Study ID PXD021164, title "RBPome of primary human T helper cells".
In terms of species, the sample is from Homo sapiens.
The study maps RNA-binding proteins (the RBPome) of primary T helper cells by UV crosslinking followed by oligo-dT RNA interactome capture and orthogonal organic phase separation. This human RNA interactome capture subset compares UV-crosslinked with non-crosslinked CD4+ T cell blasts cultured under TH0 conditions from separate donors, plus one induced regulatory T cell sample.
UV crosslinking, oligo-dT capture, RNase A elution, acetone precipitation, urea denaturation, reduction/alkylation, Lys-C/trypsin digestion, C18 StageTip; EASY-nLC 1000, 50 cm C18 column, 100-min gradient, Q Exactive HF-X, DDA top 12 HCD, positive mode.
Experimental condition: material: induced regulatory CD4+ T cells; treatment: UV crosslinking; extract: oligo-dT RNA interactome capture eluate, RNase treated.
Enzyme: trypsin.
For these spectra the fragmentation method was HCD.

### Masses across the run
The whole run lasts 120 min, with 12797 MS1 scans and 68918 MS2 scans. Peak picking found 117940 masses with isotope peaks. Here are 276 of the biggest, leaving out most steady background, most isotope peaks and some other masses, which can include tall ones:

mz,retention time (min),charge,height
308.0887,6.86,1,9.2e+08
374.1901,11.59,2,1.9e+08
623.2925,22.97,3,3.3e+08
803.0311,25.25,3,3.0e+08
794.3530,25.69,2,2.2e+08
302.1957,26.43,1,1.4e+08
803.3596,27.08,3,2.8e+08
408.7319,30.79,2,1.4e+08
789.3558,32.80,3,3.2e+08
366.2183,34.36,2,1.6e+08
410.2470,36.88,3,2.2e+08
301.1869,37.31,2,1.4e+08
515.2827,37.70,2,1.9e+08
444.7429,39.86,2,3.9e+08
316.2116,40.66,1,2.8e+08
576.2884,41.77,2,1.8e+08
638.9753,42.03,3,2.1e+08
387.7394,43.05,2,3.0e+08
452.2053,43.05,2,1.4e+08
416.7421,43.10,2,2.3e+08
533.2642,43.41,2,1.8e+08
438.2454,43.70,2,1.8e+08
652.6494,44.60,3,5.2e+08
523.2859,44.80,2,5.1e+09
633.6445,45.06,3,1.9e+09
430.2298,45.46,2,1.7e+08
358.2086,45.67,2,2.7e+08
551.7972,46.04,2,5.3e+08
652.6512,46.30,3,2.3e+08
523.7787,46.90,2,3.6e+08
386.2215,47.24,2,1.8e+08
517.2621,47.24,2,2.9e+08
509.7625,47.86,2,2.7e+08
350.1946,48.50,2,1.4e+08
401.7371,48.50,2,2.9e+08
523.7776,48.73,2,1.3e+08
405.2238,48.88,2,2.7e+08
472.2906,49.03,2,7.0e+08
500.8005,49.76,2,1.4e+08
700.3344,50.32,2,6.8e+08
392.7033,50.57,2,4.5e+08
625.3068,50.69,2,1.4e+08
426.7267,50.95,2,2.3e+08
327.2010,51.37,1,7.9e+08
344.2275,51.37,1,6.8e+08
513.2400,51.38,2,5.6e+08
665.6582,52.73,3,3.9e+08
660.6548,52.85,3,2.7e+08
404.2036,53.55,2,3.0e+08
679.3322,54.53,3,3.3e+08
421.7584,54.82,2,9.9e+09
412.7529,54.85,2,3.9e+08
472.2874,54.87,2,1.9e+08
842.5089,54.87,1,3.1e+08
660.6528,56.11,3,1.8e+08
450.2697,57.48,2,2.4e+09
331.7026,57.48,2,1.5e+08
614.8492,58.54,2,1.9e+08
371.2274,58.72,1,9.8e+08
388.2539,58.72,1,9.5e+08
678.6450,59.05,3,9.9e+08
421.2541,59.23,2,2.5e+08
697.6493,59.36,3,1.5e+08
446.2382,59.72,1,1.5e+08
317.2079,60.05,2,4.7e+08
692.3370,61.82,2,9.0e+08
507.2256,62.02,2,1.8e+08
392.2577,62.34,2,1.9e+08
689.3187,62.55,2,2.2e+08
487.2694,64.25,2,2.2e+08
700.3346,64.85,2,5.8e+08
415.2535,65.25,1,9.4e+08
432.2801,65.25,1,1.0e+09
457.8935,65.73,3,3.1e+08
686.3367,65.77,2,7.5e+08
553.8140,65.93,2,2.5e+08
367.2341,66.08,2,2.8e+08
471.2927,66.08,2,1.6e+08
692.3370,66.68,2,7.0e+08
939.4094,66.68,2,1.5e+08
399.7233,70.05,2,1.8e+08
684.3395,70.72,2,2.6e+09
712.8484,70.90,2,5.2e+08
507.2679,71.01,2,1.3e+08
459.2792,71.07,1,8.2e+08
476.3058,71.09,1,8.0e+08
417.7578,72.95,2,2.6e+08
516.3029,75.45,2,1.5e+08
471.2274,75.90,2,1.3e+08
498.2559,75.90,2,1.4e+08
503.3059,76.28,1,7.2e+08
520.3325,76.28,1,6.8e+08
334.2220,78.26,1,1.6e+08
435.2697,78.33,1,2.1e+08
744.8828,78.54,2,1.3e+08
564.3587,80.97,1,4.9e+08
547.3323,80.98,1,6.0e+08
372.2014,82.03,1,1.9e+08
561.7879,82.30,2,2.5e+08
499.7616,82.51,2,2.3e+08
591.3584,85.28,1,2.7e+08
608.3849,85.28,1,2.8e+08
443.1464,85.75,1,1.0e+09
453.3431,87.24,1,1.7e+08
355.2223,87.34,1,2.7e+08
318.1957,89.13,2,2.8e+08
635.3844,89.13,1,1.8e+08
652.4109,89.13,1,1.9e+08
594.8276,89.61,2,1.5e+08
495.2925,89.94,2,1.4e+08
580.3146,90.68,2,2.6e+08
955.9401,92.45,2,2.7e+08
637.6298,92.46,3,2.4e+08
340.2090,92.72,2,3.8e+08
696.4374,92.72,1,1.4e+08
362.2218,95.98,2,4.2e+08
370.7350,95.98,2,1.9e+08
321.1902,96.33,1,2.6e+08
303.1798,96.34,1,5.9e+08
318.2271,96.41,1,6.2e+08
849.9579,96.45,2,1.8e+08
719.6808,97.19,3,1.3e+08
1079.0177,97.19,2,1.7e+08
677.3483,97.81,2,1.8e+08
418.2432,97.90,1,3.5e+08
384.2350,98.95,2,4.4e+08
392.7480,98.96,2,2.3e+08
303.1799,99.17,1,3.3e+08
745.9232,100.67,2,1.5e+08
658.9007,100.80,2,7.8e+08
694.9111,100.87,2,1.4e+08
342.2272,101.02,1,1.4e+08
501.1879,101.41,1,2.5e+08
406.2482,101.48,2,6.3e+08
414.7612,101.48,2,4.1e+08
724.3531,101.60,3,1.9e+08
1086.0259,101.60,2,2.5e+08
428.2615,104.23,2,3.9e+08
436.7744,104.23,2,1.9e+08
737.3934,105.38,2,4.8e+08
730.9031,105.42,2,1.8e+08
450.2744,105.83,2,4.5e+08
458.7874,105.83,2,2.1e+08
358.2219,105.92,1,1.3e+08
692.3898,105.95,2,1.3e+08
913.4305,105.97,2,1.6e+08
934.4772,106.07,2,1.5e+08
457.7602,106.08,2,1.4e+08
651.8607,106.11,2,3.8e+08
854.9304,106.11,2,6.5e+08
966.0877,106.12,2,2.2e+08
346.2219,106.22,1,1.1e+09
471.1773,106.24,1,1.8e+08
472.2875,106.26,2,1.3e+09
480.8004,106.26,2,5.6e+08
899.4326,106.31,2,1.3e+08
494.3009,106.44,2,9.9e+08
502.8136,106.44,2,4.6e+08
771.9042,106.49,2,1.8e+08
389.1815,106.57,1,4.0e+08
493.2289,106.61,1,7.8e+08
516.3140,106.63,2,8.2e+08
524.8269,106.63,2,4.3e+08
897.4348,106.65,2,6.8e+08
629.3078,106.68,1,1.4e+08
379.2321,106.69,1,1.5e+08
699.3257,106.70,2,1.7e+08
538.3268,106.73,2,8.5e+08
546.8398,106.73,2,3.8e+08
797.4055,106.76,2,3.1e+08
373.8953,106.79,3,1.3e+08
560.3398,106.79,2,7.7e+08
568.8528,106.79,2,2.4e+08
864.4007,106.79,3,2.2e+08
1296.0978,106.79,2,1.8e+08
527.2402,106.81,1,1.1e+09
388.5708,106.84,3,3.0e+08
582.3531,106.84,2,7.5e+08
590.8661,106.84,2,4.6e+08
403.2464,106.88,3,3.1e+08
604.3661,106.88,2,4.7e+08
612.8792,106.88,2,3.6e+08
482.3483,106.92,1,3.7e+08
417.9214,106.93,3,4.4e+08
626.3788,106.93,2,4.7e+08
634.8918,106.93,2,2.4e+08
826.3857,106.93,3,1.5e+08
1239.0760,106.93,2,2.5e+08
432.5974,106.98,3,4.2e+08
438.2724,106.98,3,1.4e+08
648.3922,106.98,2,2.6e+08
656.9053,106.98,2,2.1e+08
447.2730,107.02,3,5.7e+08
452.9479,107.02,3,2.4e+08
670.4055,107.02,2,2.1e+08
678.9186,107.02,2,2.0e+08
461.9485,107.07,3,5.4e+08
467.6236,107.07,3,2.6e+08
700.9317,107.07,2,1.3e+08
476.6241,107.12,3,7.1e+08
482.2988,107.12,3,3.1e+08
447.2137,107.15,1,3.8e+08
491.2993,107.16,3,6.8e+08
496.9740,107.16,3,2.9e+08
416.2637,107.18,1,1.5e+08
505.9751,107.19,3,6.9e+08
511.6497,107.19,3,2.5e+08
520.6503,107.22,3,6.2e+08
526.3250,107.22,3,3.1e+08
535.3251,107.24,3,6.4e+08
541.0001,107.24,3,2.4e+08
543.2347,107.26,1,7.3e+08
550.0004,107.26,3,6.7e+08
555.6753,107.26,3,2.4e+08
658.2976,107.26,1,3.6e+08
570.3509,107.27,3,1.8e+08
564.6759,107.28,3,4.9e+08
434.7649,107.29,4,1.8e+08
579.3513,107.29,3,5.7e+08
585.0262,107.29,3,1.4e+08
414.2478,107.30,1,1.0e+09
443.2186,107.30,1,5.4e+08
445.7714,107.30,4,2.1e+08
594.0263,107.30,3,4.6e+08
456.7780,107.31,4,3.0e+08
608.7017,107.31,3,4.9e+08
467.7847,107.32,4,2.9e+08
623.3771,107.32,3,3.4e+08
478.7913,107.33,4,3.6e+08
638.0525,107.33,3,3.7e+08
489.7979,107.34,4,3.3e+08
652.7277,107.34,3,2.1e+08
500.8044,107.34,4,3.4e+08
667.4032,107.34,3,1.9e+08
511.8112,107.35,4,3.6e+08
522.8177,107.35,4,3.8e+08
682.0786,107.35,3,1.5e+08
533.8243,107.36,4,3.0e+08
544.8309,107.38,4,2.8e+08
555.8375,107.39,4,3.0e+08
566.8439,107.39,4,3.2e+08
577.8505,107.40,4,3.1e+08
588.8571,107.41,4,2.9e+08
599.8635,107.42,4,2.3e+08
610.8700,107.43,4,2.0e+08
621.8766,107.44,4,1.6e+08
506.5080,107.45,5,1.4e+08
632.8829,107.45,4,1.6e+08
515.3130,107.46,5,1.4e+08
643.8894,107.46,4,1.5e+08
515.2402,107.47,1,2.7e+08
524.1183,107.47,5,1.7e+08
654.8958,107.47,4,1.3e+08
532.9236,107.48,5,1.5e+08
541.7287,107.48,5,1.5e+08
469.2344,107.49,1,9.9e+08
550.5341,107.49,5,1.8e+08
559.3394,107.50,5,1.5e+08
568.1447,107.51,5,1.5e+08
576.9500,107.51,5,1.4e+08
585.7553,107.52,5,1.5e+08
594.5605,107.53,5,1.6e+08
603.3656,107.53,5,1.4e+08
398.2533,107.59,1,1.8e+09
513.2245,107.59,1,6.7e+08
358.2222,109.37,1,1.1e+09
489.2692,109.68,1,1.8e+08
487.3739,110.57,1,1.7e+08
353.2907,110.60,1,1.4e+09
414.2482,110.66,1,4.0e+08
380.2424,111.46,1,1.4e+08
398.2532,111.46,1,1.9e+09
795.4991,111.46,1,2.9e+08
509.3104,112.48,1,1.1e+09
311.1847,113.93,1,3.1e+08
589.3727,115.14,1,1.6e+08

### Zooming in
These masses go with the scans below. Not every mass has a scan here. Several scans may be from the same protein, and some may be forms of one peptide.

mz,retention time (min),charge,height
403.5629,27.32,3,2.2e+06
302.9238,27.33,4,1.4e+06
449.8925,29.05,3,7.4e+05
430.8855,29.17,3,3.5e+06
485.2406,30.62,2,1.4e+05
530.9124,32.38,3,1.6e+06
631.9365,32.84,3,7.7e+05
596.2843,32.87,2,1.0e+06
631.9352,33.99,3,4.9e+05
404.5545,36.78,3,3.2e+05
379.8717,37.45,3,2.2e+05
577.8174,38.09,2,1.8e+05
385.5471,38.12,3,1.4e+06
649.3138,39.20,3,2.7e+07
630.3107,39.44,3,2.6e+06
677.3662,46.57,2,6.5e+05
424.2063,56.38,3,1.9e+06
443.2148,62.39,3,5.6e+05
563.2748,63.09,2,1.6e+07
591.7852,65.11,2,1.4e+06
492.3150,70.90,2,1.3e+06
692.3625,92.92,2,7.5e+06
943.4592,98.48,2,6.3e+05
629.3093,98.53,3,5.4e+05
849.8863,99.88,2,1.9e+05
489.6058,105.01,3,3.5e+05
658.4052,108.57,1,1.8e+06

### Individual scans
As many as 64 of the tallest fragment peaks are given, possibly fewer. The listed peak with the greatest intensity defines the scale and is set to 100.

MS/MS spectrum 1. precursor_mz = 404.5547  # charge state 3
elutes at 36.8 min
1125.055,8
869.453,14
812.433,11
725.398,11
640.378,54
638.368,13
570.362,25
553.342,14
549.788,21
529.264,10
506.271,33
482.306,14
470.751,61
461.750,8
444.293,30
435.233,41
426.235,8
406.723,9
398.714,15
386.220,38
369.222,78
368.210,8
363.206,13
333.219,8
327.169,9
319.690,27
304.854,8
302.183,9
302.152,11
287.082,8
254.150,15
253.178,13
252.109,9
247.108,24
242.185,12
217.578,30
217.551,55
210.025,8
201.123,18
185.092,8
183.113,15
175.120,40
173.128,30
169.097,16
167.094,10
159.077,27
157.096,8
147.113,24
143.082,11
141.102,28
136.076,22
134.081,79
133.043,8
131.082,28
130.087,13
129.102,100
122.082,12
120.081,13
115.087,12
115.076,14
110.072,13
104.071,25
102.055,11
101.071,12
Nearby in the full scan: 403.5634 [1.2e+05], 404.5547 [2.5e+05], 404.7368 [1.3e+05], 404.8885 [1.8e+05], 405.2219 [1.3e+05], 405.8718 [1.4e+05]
What each peak is:
  175.120 y1 +R
  444.293 y4 +GLV
  638.368 y5 +H(cam)
  319.690 y5^2
  725.398 y6 +S
  363.206 y6^2
  812.433 y7 +S
  406.723 y7^2
  869.453 y8 +G
  435.233 y8^2
  470.751 y9^2 +A
  506.271 y10^2 +A
  549.788 y11^2 +S
  201.123 b2 +LS
  426.235 y8-18^2
  461.750 y9-18^2
  183.113 b2-18
  254.150 b3-18
  173.128 a2
  110.072 Imm-H
Ranked matches:
#1 LSAAGSSH(cam)GLVR (75%)
#2 something unlisted (25%)
Source protein: Trinucleotide repeat-containing gene 6C protein (TNRC6C, Q9HCJ0), if the peptide is right

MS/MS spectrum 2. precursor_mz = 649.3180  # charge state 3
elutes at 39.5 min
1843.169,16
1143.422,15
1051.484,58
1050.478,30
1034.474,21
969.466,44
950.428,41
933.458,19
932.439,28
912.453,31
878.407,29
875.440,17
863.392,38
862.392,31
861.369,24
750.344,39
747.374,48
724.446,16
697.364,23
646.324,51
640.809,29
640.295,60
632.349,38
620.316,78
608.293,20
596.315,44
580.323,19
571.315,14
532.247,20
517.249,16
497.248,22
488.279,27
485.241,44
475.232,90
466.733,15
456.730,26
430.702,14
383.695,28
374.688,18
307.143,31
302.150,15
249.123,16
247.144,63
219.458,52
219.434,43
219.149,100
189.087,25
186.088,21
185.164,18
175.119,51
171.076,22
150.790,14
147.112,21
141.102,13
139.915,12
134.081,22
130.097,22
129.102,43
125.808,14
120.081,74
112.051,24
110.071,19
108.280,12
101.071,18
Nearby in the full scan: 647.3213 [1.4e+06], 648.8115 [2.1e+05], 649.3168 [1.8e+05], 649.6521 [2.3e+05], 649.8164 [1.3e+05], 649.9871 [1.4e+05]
What each peak is:
  147.112 y1 +K
  307.143 y2 +C(cam)
  475.232 y4 +PA
  750.344 y7 +TSS
  878.407 y8 +Q
  497.248 b4
  249.123 b4^2
  596.315 b5 +V
  697.364 b6 +T
  912.453 b8 +SQ
  456.730 b8^2
  969.466 b9 +G
  485.241 b9^2
  129.102 y1-18
  861.369 y8-17
  430.702 y8-18^2
  383.695 b7-18^2
  640.809 b12-17^2
  101.071 Imm-Q
Ranked matches:
#1 RGPE(cam)VTSQGVQTSSPAC(cam)K (35%)
#2 (cam)-RGPEVTSQGVQTSSPAC(cam)K (25%)
#3 something unlisted (40%)
Source protein: Ataxin-2 (ATXN2, Q99700), if the peptide is right

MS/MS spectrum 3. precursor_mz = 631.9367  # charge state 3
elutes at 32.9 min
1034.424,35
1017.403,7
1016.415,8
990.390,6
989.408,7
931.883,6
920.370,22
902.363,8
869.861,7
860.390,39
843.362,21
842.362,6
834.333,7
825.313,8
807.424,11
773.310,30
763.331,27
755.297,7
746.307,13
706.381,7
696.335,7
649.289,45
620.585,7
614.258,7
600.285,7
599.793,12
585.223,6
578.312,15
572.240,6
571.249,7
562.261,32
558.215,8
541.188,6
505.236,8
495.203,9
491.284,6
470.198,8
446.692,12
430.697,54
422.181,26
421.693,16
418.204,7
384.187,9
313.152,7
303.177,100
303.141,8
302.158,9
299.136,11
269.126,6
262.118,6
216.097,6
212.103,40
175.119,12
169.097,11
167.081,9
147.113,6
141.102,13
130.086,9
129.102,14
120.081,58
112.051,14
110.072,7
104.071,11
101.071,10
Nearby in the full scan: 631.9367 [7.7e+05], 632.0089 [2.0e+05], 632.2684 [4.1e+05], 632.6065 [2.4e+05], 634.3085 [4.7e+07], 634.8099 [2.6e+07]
What each peak is:
  175.119 y1 +R
  303.177 y2 +Q
  418.204 y3 +D
  505.236 y4 +S
  562.261 y5 +G
  649.289 y6 +S
  763.331 y7 +N
  860.390 y8 +P
  430.697 y8^2
  470.198 b4
  571.249 b5 +T
  773.310 b7 +SD
  920.370 b8 +F
  1034.424 b9 +N
  746.307 y7-17
  842.362 y8-18
  843.362 y8-17
  421.693 y8-18^2
  422.181 y8-17^2
  755.297 b7-18
  902.363 b8-18
  1016.415 b9-18
  1017.403 b9-17
  614.258 b11-18^2
  212.103 internal-NP
  262.118 internal-FN
  299.136 internal-PNS
  558.215 internal-PNSGSD
  101.071 Imm-Q
  110.072 Imm-H
  120.081 Imm-F
Ranked matches:
#1 STSH(cam)TSDFNPNSGSDQR (55%)
#2 (cam)-STSHTSDFNPNSGSDQR (15%)
#3 something unlisted (30%)
Source protein: Ataxin-2 (ATXN2, Q99700), if the peptide is right

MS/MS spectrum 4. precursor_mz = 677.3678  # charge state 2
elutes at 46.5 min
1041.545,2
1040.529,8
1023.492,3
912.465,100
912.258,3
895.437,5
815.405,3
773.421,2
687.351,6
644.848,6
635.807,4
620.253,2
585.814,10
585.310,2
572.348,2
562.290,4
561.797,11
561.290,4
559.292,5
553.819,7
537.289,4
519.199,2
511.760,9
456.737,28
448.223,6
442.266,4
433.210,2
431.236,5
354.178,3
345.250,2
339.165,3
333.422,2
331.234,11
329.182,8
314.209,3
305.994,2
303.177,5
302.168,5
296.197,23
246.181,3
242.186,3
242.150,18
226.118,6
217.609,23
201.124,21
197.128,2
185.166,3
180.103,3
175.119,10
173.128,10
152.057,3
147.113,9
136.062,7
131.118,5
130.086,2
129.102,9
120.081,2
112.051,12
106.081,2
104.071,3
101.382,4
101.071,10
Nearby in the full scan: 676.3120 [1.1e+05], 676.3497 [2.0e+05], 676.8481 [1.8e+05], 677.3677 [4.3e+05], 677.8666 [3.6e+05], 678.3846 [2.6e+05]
What each peak is:
  175.119 y1 +R
  303.177 y2 +Q
  431.236 y3 +Q
  559.292 y4 +Q
  687.351 y5 +Q
  815.405 y6 +Q
  912.465 y7 +P
  456.737 y7^2
  1040.529 y8 +Q
  201.124 b2 +LS
  314.209 b3 +L
  442.266 b4 +Q
  895.437 y7-17
  448.223 y7-17^2
  1023.492 y8-17
  296.197 b3-18
  173.128 a2
  226.118 internal-QP
  242.150 internal-LQ
  329.182 internal-SLQ
  354.178 internal-QPQ
  101.071 Imm-Q
Ranked matches:
#1 LSLQPQQQQQR (99%)
Source protein: NEDD4-binding protein 2-like 1 (N4BP2L1, Q5TBK1)

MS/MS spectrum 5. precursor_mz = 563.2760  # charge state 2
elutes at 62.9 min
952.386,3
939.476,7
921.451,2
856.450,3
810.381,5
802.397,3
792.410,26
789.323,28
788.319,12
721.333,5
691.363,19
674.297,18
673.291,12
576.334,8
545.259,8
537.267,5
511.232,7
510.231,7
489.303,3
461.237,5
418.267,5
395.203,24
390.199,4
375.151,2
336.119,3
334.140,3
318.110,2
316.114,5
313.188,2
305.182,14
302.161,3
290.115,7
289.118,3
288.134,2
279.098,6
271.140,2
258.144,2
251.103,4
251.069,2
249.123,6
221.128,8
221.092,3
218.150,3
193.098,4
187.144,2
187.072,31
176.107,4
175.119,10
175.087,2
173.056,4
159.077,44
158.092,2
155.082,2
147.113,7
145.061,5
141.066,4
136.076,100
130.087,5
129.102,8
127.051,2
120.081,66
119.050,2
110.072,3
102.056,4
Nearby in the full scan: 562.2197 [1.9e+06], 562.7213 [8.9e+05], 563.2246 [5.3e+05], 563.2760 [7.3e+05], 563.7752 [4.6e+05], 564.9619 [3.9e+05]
What each peak is:
  147.113 y1 +K
  218.150 y2 +A
  305.182 y3 +S
  418.267 y4 +I
  489.303 y5 +A
  576.334 y6 +S
  691.363 y7 +D
  792.410 y8 +T
  939.476 y9 +F
  187.072 b2 +DA
  334.140 b3 +F
  129.102 y1-18
  130.087 y1-17
  461.237 y9-18^2
  159.077 a2
  221.128 internal-FT-28
  249.123 internal-FT
  375.151 internal-TDSA
  120.081 Imm-F
Ranked matches:
#1 DAFTDSAISAK (99%)
Source protein: Ataxin-2 (ATXN2, Q99700)

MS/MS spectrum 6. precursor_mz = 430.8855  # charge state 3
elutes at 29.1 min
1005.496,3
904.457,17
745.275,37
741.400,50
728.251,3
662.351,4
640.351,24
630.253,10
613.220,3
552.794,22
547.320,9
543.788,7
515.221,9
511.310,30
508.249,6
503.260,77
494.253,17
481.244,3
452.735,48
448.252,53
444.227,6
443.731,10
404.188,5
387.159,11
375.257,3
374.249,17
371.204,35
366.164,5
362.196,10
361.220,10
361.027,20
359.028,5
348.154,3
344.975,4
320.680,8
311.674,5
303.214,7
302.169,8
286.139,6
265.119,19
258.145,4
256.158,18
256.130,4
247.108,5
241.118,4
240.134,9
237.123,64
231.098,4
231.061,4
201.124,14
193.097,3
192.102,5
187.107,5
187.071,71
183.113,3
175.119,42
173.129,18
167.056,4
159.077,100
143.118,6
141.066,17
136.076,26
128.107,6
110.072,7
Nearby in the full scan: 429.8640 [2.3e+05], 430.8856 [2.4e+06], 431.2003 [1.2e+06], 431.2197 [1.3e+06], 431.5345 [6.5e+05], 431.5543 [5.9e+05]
What each peak is:
  175.119 y1 +R
  303.214 y2 +K
  374.249 y3 +A
  511.310 y4 +H
  256.158 y4^2
  640.351 y5 +E
  320.680 y5^2
  741.400 y6 +T
  371.204 y6^2
  904.457 y7 +Y
  452.735 y7^2
  503.260 y8^2 +T
  552.794 y9^2 +V
  187.071 b2 +DA
  286.139 b3 +V
  311.674 y5-18^2
  362.196 y6-18^2
  443.731 y7-18^2
  444.227 y7-17^2
  494.253 y8-18^2
  543.788 y9-18^2
  159.077 a2
  258.145 a3
  173.129 internal-VT-28
  183.113 internal-VT-18
  201.124 internal-VT
  231.098 internal-TE
  237.123 internal-TY-28
  247.108 internal-TY-18
  265.119 internal-TY
  348.154 internal-TYT-18
  366.164 internal-TYT
  110.072 Imm-H
  136.076 Imm-Y
Ranked matches:
#1 DAVTYTEHAKR (99%)
Source protein: Histone H4 (H4C1, P62805)
Another precursor seems to contribute: RDDQDDVSSVR/3 at m/z 431.20, with y3 361.220, b3 387.159, y4 448.252, b4 515.221, y5 547.320, y6 662.351, b6 745.275

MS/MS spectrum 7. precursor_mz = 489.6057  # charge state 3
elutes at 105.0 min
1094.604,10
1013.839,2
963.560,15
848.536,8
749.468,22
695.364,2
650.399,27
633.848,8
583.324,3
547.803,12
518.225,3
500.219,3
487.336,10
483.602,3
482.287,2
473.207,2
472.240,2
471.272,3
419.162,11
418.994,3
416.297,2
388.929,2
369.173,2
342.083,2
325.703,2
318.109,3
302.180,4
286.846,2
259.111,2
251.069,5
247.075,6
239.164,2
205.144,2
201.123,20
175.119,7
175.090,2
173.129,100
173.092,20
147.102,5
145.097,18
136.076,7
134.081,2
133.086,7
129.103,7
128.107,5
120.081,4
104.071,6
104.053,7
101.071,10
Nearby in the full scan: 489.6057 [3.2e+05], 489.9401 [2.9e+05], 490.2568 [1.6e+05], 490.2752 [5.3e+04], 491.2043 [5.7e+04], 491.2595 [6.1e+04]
What each peak is:
  175.119 y1 +R
  416.297 y3 +LK
  487.336 y4 +A
  650.399 y5 +Y
  325.703 y5^2
  749.468 y6 +V
  848.536 y7 +V
  963.560 y8 +D
  482.287 y8^2
  1094.604 y9 +M
  547.803 y9^2
  583.324 y10^2 +A
  633.848 y11^2 +T
  201.123 b2 +TV
  173.129 a2
  483.602 precursor-18^3
  145.097 internal-TA-28
  173.092 internal-TA
  247.075 internal-MD
  318.109 internal-AMD
  419.162 internal-TAMD
  104.053 Imm-M
  136.076 Imm-Y
Ranked matches:
#1 TVTAMDVVYALKR (99%)
Source protein: Histone H4 (H4C1, P62805)

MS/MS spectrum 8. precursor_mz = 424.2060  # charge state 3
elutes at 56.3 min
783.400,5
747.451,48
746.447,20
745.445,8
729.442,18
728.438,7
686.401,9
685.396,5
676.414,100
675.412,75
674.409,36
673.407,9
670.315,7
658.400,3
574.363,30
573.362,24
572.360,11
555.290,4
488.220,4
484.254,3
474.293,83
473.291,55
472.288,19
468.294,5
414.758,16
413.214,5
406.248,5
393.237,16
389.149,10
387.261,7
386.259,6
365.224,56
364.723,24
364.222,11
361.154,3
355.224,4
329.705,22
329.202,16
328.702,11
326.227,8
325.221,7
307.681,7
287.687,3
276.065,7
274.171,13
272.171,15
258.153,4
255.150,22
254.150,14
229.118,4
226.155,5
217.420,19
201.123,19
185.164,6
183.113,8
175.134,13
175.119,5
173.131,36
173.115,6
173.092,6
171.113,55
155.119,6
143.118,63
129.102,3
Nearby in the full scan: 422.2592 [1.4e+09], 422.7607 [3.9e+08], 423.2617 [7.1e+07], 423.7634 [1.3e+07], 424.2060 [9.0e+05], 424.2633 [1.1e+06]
What each peak is:
  413.214 y3 +HEK
  484.254 y4 +A
  555.290 y5 +A
  670.315 y6 +D
  783.400 y7 +L
  276.065 b2 +C(cam)D
  389.149 b3 +L
  488.220 b4 +V
  129.102 y1-18
  361.154 a3
Ranked matches:
#1 C(cam)DLVLDAAHEK (90%)
Source protein: Ataxin-2 (ATXN2, Q99700)

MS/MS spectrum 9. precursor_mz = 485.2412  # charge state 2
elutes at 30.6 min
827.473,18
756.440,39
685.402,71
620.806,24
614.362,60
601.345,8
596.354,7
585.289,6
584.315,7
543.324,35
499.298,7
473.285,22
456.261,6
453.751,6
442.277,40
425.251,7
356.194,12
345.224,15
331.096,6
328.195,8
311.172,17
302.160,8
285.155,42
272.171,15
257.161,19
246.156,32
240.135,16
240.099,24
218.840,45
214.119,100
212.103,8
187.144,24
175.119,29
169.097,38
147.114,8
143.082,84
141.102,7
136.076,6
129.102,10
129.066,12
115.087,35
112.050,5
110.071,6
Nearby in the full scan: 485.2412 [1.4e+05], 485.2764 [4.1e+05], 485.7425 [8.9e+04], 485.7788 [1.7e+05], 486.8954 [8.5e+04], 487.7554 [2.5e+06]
What each peak is:
  175.119 y1 +R
  246.156 y2 +A
  345.224 y3 +V
  473.285 y4 +Q
  601.345 y5 +Q
  240.099 b2 +(pyro)-QQ
  328.195 y3-17
  456.261 y4-17
  584.315 y5-17
  212.103 a2
Ranked matches:
#1 (pyro)-QQEQQVAR (99%)
Source protein: Trinucleotide repeat-containing gene 6C protein (TNRC6C, Q9HCJ0)

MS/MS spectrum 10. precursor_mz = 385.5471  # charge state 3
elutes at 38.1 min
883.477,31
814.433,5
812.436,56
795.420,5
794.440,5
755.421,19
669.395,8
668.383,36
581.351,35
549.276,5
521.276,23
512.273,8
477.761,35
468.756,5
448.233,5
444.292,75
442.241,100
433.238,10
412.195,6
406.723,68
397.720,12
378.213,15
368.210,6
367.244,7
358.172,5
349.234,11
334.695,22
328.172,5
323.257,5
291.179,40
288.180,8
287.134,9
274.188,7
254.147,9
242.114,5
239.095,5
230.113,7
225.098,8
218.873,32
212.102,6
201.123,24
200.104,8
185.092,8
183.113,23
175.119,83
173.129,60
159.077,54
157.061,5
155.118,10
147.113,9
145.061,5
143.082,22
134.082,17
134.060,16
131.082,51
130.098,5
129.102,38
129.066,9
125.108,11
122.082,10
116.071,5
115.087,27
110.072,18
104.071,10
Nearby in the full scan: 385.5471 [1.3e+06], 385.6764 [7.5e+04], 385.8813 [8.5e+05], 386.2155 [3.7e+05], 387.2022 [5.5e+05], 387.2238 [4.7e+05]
What each peak is:
  175.119 y1 +R
  274.188 y2 +V
  444.292 y4 +GL
  581.351 y5 +H
  291.179 y5^2
  668.383 y6 +S
  334.695 y6^2
  755.421 y7 +S
  378.213 y7^2
  812.436 y8 +G
  406.723 y8^2
  883.477 y9 +A
  442.241 y9^2
  477.761 y10^2 +A
  521.276 y11^2 +S
  201.123 b2 +LS
  795.420 y8-17
  397.720 y8-18^2
  433.238 y9-18^2
  468.756 y10-18^2
  512.273 y11-18^2
  183.113 b2-18
  254.147 b3-18
  173.129 a2
  115.087 internal-AA-28
  129.066 internal-AG
  131.082 internal-SA-28
  143.082 internal-AA
  145.061 internal-GS
  159.077 internal-SA
  200.104 internal-AAG
  212.102 internal-SAA-18
  225.098 internal-SH
  230.113 internal-SAA
  287.134 internal-SAAG
  110.072 Imm-H
Ranked matches:
#1 LSAAGSSHGLVR (99%)
Source protein: Trinucleotide repeat-containing gene 6C protein (TNRC6C, Q9HCJ0)

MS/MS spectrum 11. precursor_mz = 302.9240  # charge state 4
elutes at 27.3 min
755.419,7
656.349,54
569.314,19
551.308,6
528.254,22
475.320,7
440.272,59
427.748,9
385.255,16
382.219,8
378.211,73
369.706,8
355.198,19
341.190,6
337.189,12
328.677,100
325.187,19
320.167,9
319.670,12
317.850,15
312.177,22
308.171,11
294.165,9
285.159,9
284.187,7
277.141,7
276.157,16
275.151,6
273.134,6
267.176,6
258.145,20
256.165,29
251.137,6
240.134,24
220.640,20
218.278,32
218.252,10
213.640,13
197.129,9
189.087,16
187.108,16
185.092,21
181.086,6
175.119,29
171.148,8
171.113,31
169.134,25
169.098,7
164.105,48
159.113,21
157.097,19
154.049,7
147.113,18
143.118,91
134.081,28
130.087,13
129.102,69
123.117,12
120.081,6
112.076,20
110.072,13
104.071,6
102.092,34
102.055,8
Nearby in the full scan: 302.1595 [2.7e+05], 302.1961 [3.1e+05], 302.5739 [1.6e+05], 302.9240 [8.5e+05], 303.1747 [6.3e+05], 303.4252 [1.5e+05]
What each peak is:
  147.113 y1 +K
  440.272 y3 +HR
  220.640 y3^2
  569.314 y4 +E
  285.159 y4^2
  656.349 y5 +S
  328.677 y5^2
  755.419 y6 +V
  378.211 y6^2
  427.748 y7^2 +V
  317.850 y8^3 +P
  171.113 b2 +GI
  258.145 b3 +S
  355.198 b4 +P
  129.102 y1-18
  130.087 y1-17
  551.308 y4-18
  276.157 y4-18^2
  319.670 y5-18^2
  320.167 y5-17^2
  240.134 b3-18
  337.189 b4-18
  143.118 a2
  157.097 internal-SP-28
  159.113 internal-VS-28
  169.098 internal-VS-18
  169.134 internal-PV-28
  185.092 internal-SP
  187.108 internal-VS
  197.129 internal-PV
  102.055 Imm-E
  110.072 Imm-H
Ranked matches:
#1 GISPVVSEHRK (99%)
Source protein: Ataxin-2 (ATXN2, Q99700)

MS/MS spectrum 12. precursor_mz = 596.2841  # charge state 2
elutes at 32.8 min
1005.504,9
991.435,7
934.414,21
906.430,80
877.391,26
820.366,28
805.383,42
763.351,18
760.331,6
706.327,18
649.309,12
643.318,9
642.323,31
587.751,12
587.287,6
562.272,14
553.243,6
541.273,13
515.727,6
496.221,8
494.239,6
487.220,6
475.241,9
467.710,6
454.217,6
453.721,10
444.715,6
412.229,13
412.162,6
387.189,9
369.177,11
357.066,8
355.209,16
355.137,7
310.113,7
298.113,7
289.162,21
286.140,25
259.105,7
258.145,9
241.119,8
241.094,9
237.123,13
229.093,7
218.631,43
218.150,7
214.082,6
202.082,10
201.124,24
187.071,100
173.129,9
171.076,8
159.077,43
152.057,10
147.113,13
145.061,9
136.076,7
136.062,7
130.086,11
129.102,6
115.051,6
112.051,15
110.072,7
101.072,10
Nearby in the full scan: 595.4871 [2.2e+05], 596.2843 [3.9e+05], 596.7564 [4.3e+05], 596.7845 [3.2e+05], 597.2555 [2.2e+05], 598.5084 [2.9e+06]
Against scan 6, the neutral mass is about 99.08 Da lighter. Shared peaks include that scan's b2 and b3. Moved by the same mass, divided by the ion's charge: that scan's y4 to 412.229 (y3 here), y5 to 541.273 (y4 here), y6 to 642.323 (y5 here), y7 to 805.383 (y6 here), y8^2 to 453.721 (y7^2 here).
What each peak is:
  147.113 y1 +K
  218.150 y2 +A
  412.229 y3 +H(cam)
  541.273 y4 +E
  642.323 y5 +T
  805.383 y6 +Y
  906.430 y7 +T
  453.721 y7^2
  1005.504 y8 +V
  187.071 b2 +DA
  286.140 b3 +V
  387.189 b4 +T
  129.102 y1-18
  130.086 y1-17
  201.124 y2-17
  444.715 y7-18^2
  369.177 b4-18
  159.077 a2
  258.145 a3
  587.287 precursor-18^2
  110.072 Imm-H
  136.076 Imm-Y
Ranked matches:
#1 DAVTYTEH(cam)AK (60%)
#2 DAVTYTE(cam)HAK (15%)
#3 something unlisted (25%)
Source protein: Histone H4 (H4C1, P62805), if the peptide is right

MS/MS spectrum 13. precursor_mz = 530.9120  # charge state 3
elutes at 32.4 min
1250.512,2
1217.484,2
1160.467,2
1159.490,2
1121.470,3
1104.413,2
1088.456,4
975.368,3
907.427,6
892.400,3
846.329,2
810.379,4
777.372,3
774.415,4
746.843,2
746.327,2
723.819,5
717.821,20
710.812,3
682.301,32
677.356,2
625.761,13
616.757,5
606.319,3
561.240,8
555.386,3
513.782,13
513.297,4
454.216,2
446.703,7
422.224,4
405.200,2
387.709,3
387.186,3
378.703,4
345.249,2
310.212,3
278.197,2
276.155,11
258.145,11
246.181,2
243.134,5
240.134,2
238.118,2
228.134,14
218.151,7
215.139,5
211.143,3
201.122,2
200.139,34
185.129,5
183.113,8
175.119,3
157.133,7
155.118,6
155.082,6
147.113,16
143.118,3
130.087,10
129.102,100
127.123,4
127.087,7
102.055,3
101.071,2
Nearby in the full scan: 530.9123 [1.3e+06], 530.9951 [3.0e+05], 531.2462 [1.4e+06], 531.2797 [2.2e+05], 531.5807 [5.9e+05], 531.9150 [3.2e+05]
What each peak is:
  147.113 y1 +K
  276.155 y2 +E
  405.200 y3 +E
  777.372 y6 +RSE
  892.400 y7 +D
  446.703 y7^2
  1121.470 y9 +ND
  561.240 y9^2
  1250.512 y10 +E
  625.761 y10^2
  682.301 y11^2 +L
  717.821 y12^2 +A
  228.134 b2 +(cam)-VA
  130.087 y1-17
  258.145 y2-18
  387.186 y3-18
  616.757 y10-18^2
  129.102 a1
  200.139 a2
  157.133 internal-AL-28
  185.129 internal-AL
  215.139 internal-LE-28
  243.134 internal-LE
  102.055 Imm-E
Ranked matches:
#1 (cam)-VALENDDRSEEEK (70%)
#2 something unlisted (30%)
Source protein: Ataxin-2 (ATXN2, Q99700), if the peptide is right

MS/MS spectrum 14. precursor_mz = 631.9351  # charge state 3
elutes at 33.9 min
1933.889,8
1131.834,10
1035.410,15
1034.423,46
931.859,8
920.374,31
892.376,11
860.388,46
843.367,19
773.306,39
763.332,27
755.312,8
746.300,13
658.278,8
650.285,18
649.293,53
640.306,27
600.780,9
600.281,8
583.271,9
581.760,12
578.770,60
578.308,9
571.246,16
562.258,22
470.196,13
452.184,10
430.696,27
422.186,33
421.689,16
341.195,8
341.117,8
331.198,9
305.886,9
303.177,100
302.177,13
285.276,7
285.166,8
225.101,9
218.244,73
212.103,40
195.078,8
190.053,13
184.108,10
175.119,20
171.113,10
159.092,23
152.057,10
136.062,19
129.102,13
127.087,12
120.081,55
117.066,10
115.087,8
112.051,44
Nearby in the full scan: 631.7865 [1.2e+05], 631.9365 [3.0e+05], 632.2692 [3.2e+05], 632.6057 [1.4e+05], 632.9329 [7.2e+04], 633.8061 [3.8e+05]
What each peak is:
  175.119 y1 +R
  303.177 y2 +Q
  562.258 y5 +GSD
  649.293 y6 +S
  763.332 y7 +N
  860.388 y8 +P
  430.696 y8^2
  470.196 b4
  571.246 b5 +T
  658.278 b6 +S
  773.306 b7 +D
  920.374 b8 +F
  1034.423 b9 +N
  285.166 y2-18
  746.300 y7-17
  843.367 y8-17
  421.689 y8-18^2
  422.186 y8-17^2
  452.184 b4-18
  117.066 a1
  892.376 a8
  184.108 internal-NP-28
  212.103 internal-NP
  120.081 Imm-F
Ranked matches:
#1 (cam)-STSHTSDFNPNSGSDQR (50%)
#2 STSH(cam)TSDFNPNSGSDQR (25%)
#3 something unlisted (25%)
Source protein: Ataxin-2 (ATXN2, Q99700), if the peptide is right

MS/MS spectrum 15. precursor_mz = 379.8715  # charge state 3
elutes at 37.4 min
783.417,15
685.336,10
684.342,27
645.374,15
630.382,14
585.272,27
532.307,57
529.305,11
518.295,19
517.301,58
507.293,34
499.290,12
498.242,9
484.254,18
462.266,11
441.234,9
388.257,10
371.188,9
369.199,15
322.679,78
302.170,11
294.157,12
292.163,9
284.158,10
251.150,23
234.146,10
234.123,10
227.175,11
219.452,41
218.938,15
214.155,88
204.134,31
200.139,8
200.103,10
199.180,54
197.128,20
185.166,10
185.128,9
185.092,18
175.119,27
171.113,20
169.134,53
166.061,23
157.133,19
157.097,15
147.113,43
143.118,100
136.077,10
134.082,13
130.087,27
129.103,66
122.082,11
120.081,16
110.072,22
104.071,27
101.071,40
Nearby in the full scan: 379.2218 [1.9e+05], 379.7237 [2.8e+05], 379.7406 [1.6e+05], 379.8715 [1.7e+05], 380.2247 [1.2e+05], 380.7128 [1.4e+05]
Against scan 11, the neutral mass is about 71.07 Da lighter. Recurring here: scan 11's b2. Shifted by that mass, divided by the ion's charge: scan 11's y3 to 369.199 (y2 here), y4 to 498.242 (y3 here), y5 to 585.272 (y4 here), y6 to 684.342 (y5 here), y8^3 to 294.157 (y7^3 here).
What each peak is:
  175.119 y1 +R
  369.199 y2 +H(cam)
  498.242 y3 +E
  585.272 y4 +S
  684.342 y5 +V
  783.417 y6 +V
  294.157 y7^3 +P
  484.254 y8^2 +S
  171.113 b2 +GI
  143.118 a2
  284.158 internal-SPV
  110.072 Imm-H
Ranked matches:
#1 GISPVVSEH(cam)R (75%)
#2 something unlisted (25%)
Source protein: Ataxin-2 (ATXN2, Q99700), if the peptide is right

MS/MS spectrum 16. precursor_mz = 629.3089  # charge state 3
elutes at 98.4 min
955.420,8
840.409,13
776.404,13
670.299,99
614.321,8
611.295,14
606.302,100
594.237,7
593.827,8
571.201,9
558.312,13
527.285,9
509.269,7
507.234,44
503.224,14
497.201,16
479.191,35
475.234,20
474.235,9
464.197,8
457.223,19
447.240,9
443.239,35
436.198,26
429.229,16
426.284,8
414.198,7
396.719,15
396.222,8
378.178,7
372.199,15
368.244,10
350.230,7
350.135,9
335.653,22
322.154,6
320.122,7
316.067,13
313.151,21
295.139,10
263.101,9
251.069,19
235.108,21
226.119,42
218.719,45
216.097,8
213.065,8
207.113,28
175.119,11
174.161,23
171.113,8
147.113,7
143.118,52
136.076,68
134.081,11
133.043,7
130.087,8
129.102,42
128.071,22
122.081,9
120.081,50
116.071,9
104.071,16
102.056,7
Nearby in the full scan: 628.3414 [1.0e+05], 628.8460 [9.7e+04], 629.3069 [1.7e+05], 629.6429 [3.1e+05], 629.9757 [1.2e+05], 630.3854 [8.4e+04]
What each peak is:
  175.119 y1 +R
  322.154 y2 +M(ox)
  436.198 y3 +N
  507.234 y4 +A
  670.299 y5 +Y
  335.653 y5^2
  840.409 y7 +GI
  171.113 b2 +GL
  396.222 b4 +PQ
  372.199 y3-64
  443.239 y4-64
  606.302 y5-64
  776.404 y7-64
  143.118 a2
  295.139 internal-PQS-18
  313.151 internal-PQS
  320.122 internal-FDG
  350.135 internal-SFD
  414.198 internal-PQST
  527.285 internal-PQSTI
  120.081 Imm-F
  136.076 Imm-Y
Ranked matches:
#1 GLPQSTISFDGIYANM(ox)R (99%)
Source protein: Ataxin-2 (ATXN2, Q99700)

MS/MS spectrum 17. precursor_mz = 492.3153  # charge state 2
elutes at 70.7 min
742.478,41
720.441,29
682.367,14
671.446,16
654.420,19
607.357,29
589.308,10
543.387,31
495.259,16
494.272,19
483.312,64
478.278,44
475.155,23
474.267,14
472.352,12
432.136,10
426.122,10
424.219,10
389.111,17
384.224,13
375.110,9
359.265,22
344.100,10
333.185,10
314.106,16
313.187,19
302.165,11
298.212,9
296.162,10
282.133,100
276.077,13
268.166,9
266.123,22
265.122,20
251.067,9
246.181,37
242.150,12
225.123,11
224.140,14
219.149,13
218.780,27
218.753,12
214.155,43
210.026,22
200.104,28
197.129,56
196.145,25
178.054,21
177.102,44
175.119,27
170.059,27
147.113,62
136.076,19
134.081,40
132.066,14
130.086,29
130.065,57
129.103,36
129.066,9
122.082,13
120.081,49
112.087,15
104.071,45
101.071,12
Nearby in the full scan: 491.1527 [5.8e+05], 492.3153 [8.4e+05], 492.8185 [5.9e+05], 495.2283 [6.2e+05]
What each peak is:
  147.113 y1 +K
  246.181 y2 +V
  359.265 y3 +L
  472.352 y4 +L
  543.387 y5 +A
  671.446 y6 +Q
  742.478 y7 +A
  242.150 b2 +QL
  313.187 b3 +A
  129.103 y1-18
  130.086 y1-17
  654.420 y6-17
  224.140 b2-18
  225.123 b2-17
  296.162 b3-17
  424.219 b4-17
  494.272 b5-18
  495.259 b5-17
  607.357 b6-18
  720.441 b7-18
  101.071 a1
  214.155 a2
  483.312 precursor-18^2
  298.212 internal-ALL
  384.224 internal-LAQA
Ranked matches:
#1 QLAQALLVK (99%)
Source protein: Trinucleotide repeat-containing gene 6C protein (TNRC6C, Q9HCJ0)

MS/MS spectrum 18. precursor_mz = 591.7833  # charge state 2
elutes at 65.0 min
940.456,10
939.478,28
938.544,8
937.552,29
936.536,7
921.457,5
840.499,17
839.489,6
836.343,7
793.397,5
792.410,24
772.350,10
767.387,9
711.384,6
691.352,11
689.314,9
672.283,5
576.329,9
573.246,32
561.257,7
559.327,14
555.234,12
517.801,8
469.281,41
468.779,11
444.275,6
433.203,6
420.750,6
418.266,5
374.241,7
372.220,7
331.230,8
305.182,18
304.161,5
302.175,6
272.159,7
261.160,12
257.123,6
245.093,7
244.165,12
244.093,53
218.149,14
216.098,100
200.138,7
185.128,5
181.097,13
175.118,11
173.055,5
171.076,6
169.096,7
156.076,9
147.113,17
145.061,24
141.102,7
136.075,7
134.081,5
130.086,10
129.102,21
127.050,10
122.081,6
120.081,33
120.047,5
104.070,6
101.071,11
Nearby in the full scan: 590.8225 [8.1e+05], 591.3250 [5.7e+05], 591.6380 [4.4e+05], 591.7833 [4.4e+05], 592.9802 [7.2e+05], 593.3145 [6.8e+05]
Against scan 5, this peptide measures about 57.01 Da heavier. The peaks in common include scan 5's y1, y2, y3, y4, y6, y8 and y9. Shifted by that mass: that scan's b2 to 244.093.
What each peak is:
  147.113 y1 +K
  218.149 y2 +A
  305.182 y3 +S
  418.266 y4 +I
  576.329 y6 +SA
  792.410 y8 +TD
  939.478 y9 +F
  173.055 b1 +(cam)-D
  244.093 b2 +A
  129.102 y1-18
  130.086 y1-17
  200.138 y2-18
  921.457 y9-18
  145.061 a1
  216.098 a2
  185.128 internal-AI
  272.159 internal-SAI
  120.081 Imm-F
Ranked matches:
#1 (cam)-DAFTDSAISAK (75%)
#2 D(cam)AFTDSAISAK (10%)
Source protein: Ataxin-2 (ATXN2, Q99700)

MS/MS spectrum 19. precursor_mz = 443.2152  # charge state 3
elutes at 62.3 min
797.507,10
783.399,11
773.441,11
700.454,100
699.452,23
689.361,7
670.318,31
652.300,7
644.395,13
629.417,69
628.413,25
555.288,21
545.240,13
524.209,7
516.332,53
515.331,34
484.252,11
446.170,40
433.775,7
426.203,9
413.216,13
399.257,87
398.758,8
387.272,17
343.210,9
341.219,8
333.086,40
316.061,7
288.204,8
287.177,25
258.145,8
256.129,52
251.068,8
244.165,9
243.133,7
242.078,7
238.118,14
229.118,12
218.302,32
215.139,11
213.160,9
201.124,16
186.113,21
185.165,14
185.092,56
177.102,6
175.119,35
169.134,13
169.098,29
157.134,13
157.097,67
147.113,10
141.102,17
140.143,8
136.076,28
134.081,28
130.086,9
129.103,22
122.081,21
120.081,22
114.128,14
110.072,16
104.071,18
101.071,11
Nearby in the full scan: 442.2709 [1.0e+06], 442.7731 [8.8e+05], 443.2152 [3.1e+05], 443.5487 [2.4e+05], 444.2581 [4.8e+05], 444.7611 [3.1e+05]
Compared with scan 8, the neutral mass is about 57.03 Da heavier. The peaks in common include scan 8's y3, y4, y5, y6 and y7. Moved by the same mass: scan 8's b2 to 333.086, b3 to 446.170, b4 to 545.240.
What each peak is:
  147.113 y1 +K
  413.216 y3 +HE
  484.252 y4 +A
  555.288 y5 +A
  670.318 y6 +D
  783.399 y7 +L
  333.086 b2 +(cam)-C(cam)D
  446.170 b3 +L
  545.240 b4 +V
  129.103 y1-18
  130.086 y1-17
  258.145 y2-18
  652.300 y6-18
  110.072 Imm-H
Ranked matches:
#1 (cam)-C(cam)DLVLDAAHEK (55%)
#2 C(cam)D(cam)LVLDAAHEK (20%)
#3 something unlisted (25%)
Source protein: Ataxin-2 (ATXN2, Q99700), if the peptide is right

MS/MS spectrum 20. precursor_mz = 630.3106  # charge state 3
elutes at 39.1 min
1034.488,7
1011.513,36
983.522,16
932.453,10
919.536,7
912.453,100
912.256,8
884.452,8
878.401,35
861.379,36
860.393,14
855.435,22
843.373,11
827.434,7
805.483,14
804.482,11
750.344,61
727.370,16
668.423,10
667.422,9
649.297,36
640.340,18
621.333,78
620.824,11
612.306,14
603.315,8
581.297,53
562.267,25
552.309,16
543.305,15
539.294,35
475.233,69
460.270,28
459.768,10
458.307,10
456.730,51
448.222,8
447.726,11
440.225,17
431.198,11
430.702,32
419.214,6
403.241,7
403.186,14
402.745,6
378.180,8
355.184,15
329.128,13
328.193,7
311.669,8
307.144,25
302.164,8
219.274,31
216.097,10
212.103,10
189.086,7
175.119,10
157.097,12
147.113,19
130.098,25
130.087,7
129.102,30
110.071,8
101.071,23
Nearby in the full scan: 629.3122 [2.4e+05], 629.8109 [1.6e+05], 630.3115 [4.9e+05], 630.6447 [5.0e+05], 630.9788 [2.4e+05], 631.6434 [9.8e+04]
What each peak is:
  147.113 y1 +K
  307.144 y2 +C(cam)
  378.180 y3 +A
  475.233 y4 +P
  562.267 y5 +S
  649.297 y6 +S
  750.344 y7 +T
  878.401 y8 +Q
  1034.488 y10 +GV
  440.225 b4
  539.294 b5 +V
  640.340 b6 +T
  727.370 b7 +S
  855.435 b8 +Q
  912.453 b9 +G
  456.730 b9^2
  1011.513 b10 +V
  620.824 b12^2 +QT
  129.102 y1-18
  130.087 y1-17
  860.393 y8-18
  861.379 y8-17
  430.702 y8-18^2
  212.103 b4-17^2
  311.669 b6-18^2
  355.184 b7-18^2
  419.214 b8-18^2
  447.726 b9-18^2
  448.222 b9-17^2
  612.306 b12-17^2
  827.434 a8
  884.452 a9
  983.522 a10
  157.097 internal-GV
  189.086 internal-TS
  216.097 internal-SQ
  329.128 internal-PAC(cam)
  101.071 Imm-Q
Ranked matches:
#1 RGPEVTSQGVQTSSPAC(cam)K (99%)
Source protein: Ataxin-2 (ATXN2, Q99700)

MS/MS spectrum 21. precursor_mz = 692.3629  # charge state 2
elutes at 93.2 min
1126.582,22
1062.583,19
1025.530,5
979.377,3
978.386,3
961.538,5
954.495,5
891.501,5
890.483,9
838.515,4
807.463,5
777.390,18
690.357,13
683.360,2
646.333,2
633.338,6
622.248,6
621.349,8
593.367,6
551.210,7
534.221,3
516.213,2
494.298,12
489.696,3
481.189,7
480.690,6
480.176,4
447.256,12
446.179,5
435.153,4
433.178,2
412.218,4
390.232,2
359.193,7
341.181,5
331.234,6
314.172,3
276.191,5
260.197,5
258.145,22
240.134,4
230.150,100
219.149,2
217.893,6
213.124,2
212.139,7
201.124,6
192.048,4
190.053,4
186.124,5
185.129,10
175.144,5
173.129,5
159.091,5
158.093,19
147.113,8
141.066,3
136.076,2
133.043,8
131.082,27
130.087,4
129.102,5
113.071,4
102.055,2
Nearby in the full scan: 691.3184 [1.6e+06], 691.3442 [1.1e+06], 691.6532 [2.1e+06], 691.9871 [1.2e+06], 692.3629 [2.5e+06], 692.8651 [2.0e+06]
What each peak is:
  147.113 y1 +K
  260.197 y2 +L
  331.234 y3 +A
  494.298 y4 +Y
  593.367 y5 +V
  807.463 y7 +DV
  954.495 y8 +M(ox)
  1025.530 y9 +A
  1126.582 y10 +T
  258.145 b2 +(cam)-TV
  359.193 b3 +T
  129.102 y1-18
  130.087 y1-17
  961.538 y9-64
  1062.583 y10-64
  240.134 b2-18
  341.181 b3-18
  412.218 b4-18
  131.082 a1
  230.150 a2
  683.360 precursor-18^2
  173.129 internal-VT-28
  185.129 internal-AL
  201.124 internal-VT
  314.172 internal-DVV
  433.178 internal-AM(ox)DV
  435.153 internal-TAM(ox)D
  136.076 Imm-Y
Ranked matches:
#1 (cam)-TVTAM(ox)DVVYALK (65%)
#2 something unlisted (35%)
Source protein: Histone H4 (H4C1, P62805), if the peptide is right

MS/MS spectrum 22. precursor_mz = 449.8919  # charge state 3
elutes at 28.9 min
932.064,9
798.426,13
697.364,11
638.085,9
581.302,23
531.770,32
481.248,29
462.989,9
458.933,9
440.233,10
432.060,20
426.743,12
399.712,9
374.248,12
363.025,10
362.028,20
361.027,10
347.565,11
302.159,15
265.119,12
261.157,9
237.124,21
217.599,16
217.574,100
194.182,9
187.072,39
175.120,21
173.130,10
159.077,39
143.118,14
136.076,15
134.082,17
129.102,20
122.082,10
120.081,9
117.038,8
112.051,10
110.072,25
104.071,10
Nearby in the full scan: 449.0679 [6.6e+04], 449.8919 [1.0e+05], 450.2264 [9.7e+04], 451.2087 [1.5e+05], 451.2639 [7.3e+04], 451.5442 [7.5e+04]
Compared with scan 6, the neutral mass is about 57.02 Da heavier. The peaks in common include that scan's b2, y1 and y3. Moved by the same mass, divided by the ion's charge: that scan's y5 to 697.364, y6 to 798.426, y6^2 to 399.712, y7^2 to 481.248, y8^2 to 531.770.
What each peak is:
  175.120 y1 +R
  374.248 y3 +AK
  697.364 y5 +EH(cam)
  798.426 y6 +T
  399.712 y6^2
  481.248 y7^2 +Y
  531.770 y8^2 +T
  581.302 y9^2 +V
  187.072 b2 +DA
  159.077 a2
  110.072 Imm-H
  136.076 Imm-Y
Ranked matches:
#1 DAVTYTEH(cam)AKR (60%)
#2 DAVTYTE(cam)HAKR (15%)
#3 something unlisted (25%)
Source protein: Histone H4 (H4C1, P62805), if the peptide is right

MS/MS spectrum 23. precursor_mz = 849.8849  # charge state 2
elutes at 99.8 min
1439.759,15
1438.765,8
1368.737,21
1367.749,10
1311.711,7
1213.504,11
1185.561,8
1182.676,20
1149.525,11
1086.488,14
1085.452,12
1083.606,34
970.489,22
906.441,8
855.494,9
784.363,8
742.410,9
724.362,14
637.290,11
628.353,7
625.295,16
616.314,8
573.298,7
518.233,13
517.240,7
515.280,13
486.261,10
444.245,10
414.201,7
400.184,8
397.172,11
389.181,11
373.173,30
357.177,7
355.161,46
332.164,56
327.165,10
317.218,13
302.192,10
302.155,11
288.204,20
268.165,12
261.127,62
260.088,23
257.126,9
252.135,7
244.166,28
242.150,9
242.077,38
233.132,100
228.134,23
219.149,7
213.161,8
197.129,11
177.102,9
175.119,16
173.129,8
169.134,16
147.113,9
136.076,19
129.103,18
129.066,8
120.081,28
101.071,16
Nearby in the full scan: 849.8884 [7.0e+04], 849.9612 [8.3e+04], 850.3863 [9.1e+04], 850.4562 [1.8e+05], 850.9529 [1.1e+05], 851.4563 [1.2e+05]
What each peak is:
  175.119 y1 +R
  288.204 y2 +L
  637.290 y5 +SM(ox)D
  784.363 y6 +F
  1085.452 y9 +DGE
  1213.504 y10 +Q
  260.088 b2 +(cam)-DS
  373.173 b3 +L
  486.261 b4 +L
  1149.525 b10
  573.298 y5-64
  242.077 b2-18
  355.161 b3-18
  357.177 internal-LQD
  414.201 internal-LQDG
  101.071 Imm-Q
  120.081 Imm-F
Ranked matches:
#1 (cam)-DSLLQDGEFSM(ox)DLR (65%)
#2 D(cam)SLLQDGEFSM(ox)DLR (10%)
#3 something unlisted (25%)
Source protein: Profilin-1 (PFN1, P07737), if the peptide is right

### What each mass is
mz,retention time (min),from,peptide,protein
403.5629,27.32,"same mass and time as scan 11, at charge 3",GISPVVSEHRK,ATXN2
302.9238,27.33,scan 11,GISPVVSEHRK,ATXN2
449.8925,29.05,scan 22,DAVTYTEH(cam)AKR (uncertain),"H4C1, if the peptide is right"
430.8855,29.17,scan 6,DAVTYTEHAKR,H4C1
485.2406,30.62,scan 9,(pyro)-QQEQQVAR,TNRC6C
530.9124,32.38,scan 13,(cam)-VALENDDRSEEEK (uncertain),"ATXN2, if the peptide is right"
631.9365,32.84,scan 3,STSH(cam)TSDFNPNSGSDQR (uncertain),"ATXN2, if the peptide is right"
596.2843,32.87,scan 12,DAVTYTEH(cam)AK (uncertain),"H4C1, if the peptide is right"
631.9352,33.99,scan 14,(cam)-STSHTSDFNPNSGSDQR (only a guess),"ATXN2, if the peptide is right"
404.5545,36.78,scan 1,LSAAGSSH(cam)GLVR (uncertain),"TNRC6C, if the peptide is right"
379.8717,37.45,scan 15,GISPVVSEH(cam)R (uncertain),"ATXN2, if the peptide is right"
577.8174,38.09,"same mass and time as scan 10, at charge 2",LSAAGSSHGLVR,TNRC6C
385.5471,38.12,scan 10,LSAAGSSHGLVR,TNRC6C
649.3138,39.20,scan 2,RGPE(cam)VTSQGVQTSSPAC(cam)K (only a guess),"ATXN2, if the peptide is right"
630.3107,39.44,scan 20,RGPEVTSQGVQTSSPAC(cam)K,ATXN2
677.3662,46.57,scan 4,LSLQPQQQQQR,N4BP2L1
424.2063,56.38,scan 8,C(cam)DLVLDAAHEK,ATXN2
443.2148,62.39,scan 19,(cam)-C(cam)DLVLDAAHEK (uncertain),"ATXN2, if the peptide is right"
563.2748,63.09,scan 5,DAFTDSAISAK,ATXN2
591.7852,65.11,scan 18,(cam)-DAFTDSAISAK (site uncertain),ATXN2
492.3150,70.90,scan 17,QLAQALLVK,TNRC6C
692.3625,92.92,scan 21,(cam)-TVTAM(ox)DVVYALK (uncertain),"H4C1, if the peptide is right"
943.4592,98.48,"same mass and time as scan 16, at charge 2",GLPQSTISFDGIYANM(ox)R,ATXN2
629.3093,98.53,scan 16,GLPQSTISFDGIYANM(ox)R,ATXN2
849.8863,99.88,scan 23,(cam)-DSLLQDGEFSM(ox)DLR (uncertain),"PFN1, if the peptide is right"
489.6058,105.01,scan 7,TVTAMDVVYALKR,H4C1
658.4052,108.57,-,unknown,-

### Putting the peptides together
- Scans 5, 8, 11, 16, 18 and 20: 5 peptides of Ataxin-2 (ATXN2, Q99700). These scans cover residues 251-267, 301-311, 351-361, 782-792 and 876-893 of its 1313 residues. Scans 2, 3, 13, 14, 15 and 19 may belong here too.
- Scans 6 and 7: 2 peptides of Histone H4 (H4C1, P62805). These scans cover residues 69-79 and 81-93 of its 103 residues. Scans 12, 21 and 22 may belong here too.
- Scans 9, 10 and 17: 3 peptides of Trinucleotide repeat-containing gene 6C protein (TNRC6C, Q9HCJ0). These scans cover residues 1390-1397, 1412-1420 and 1862-1873 of its 1936 residues. Scan 1 may belong here too.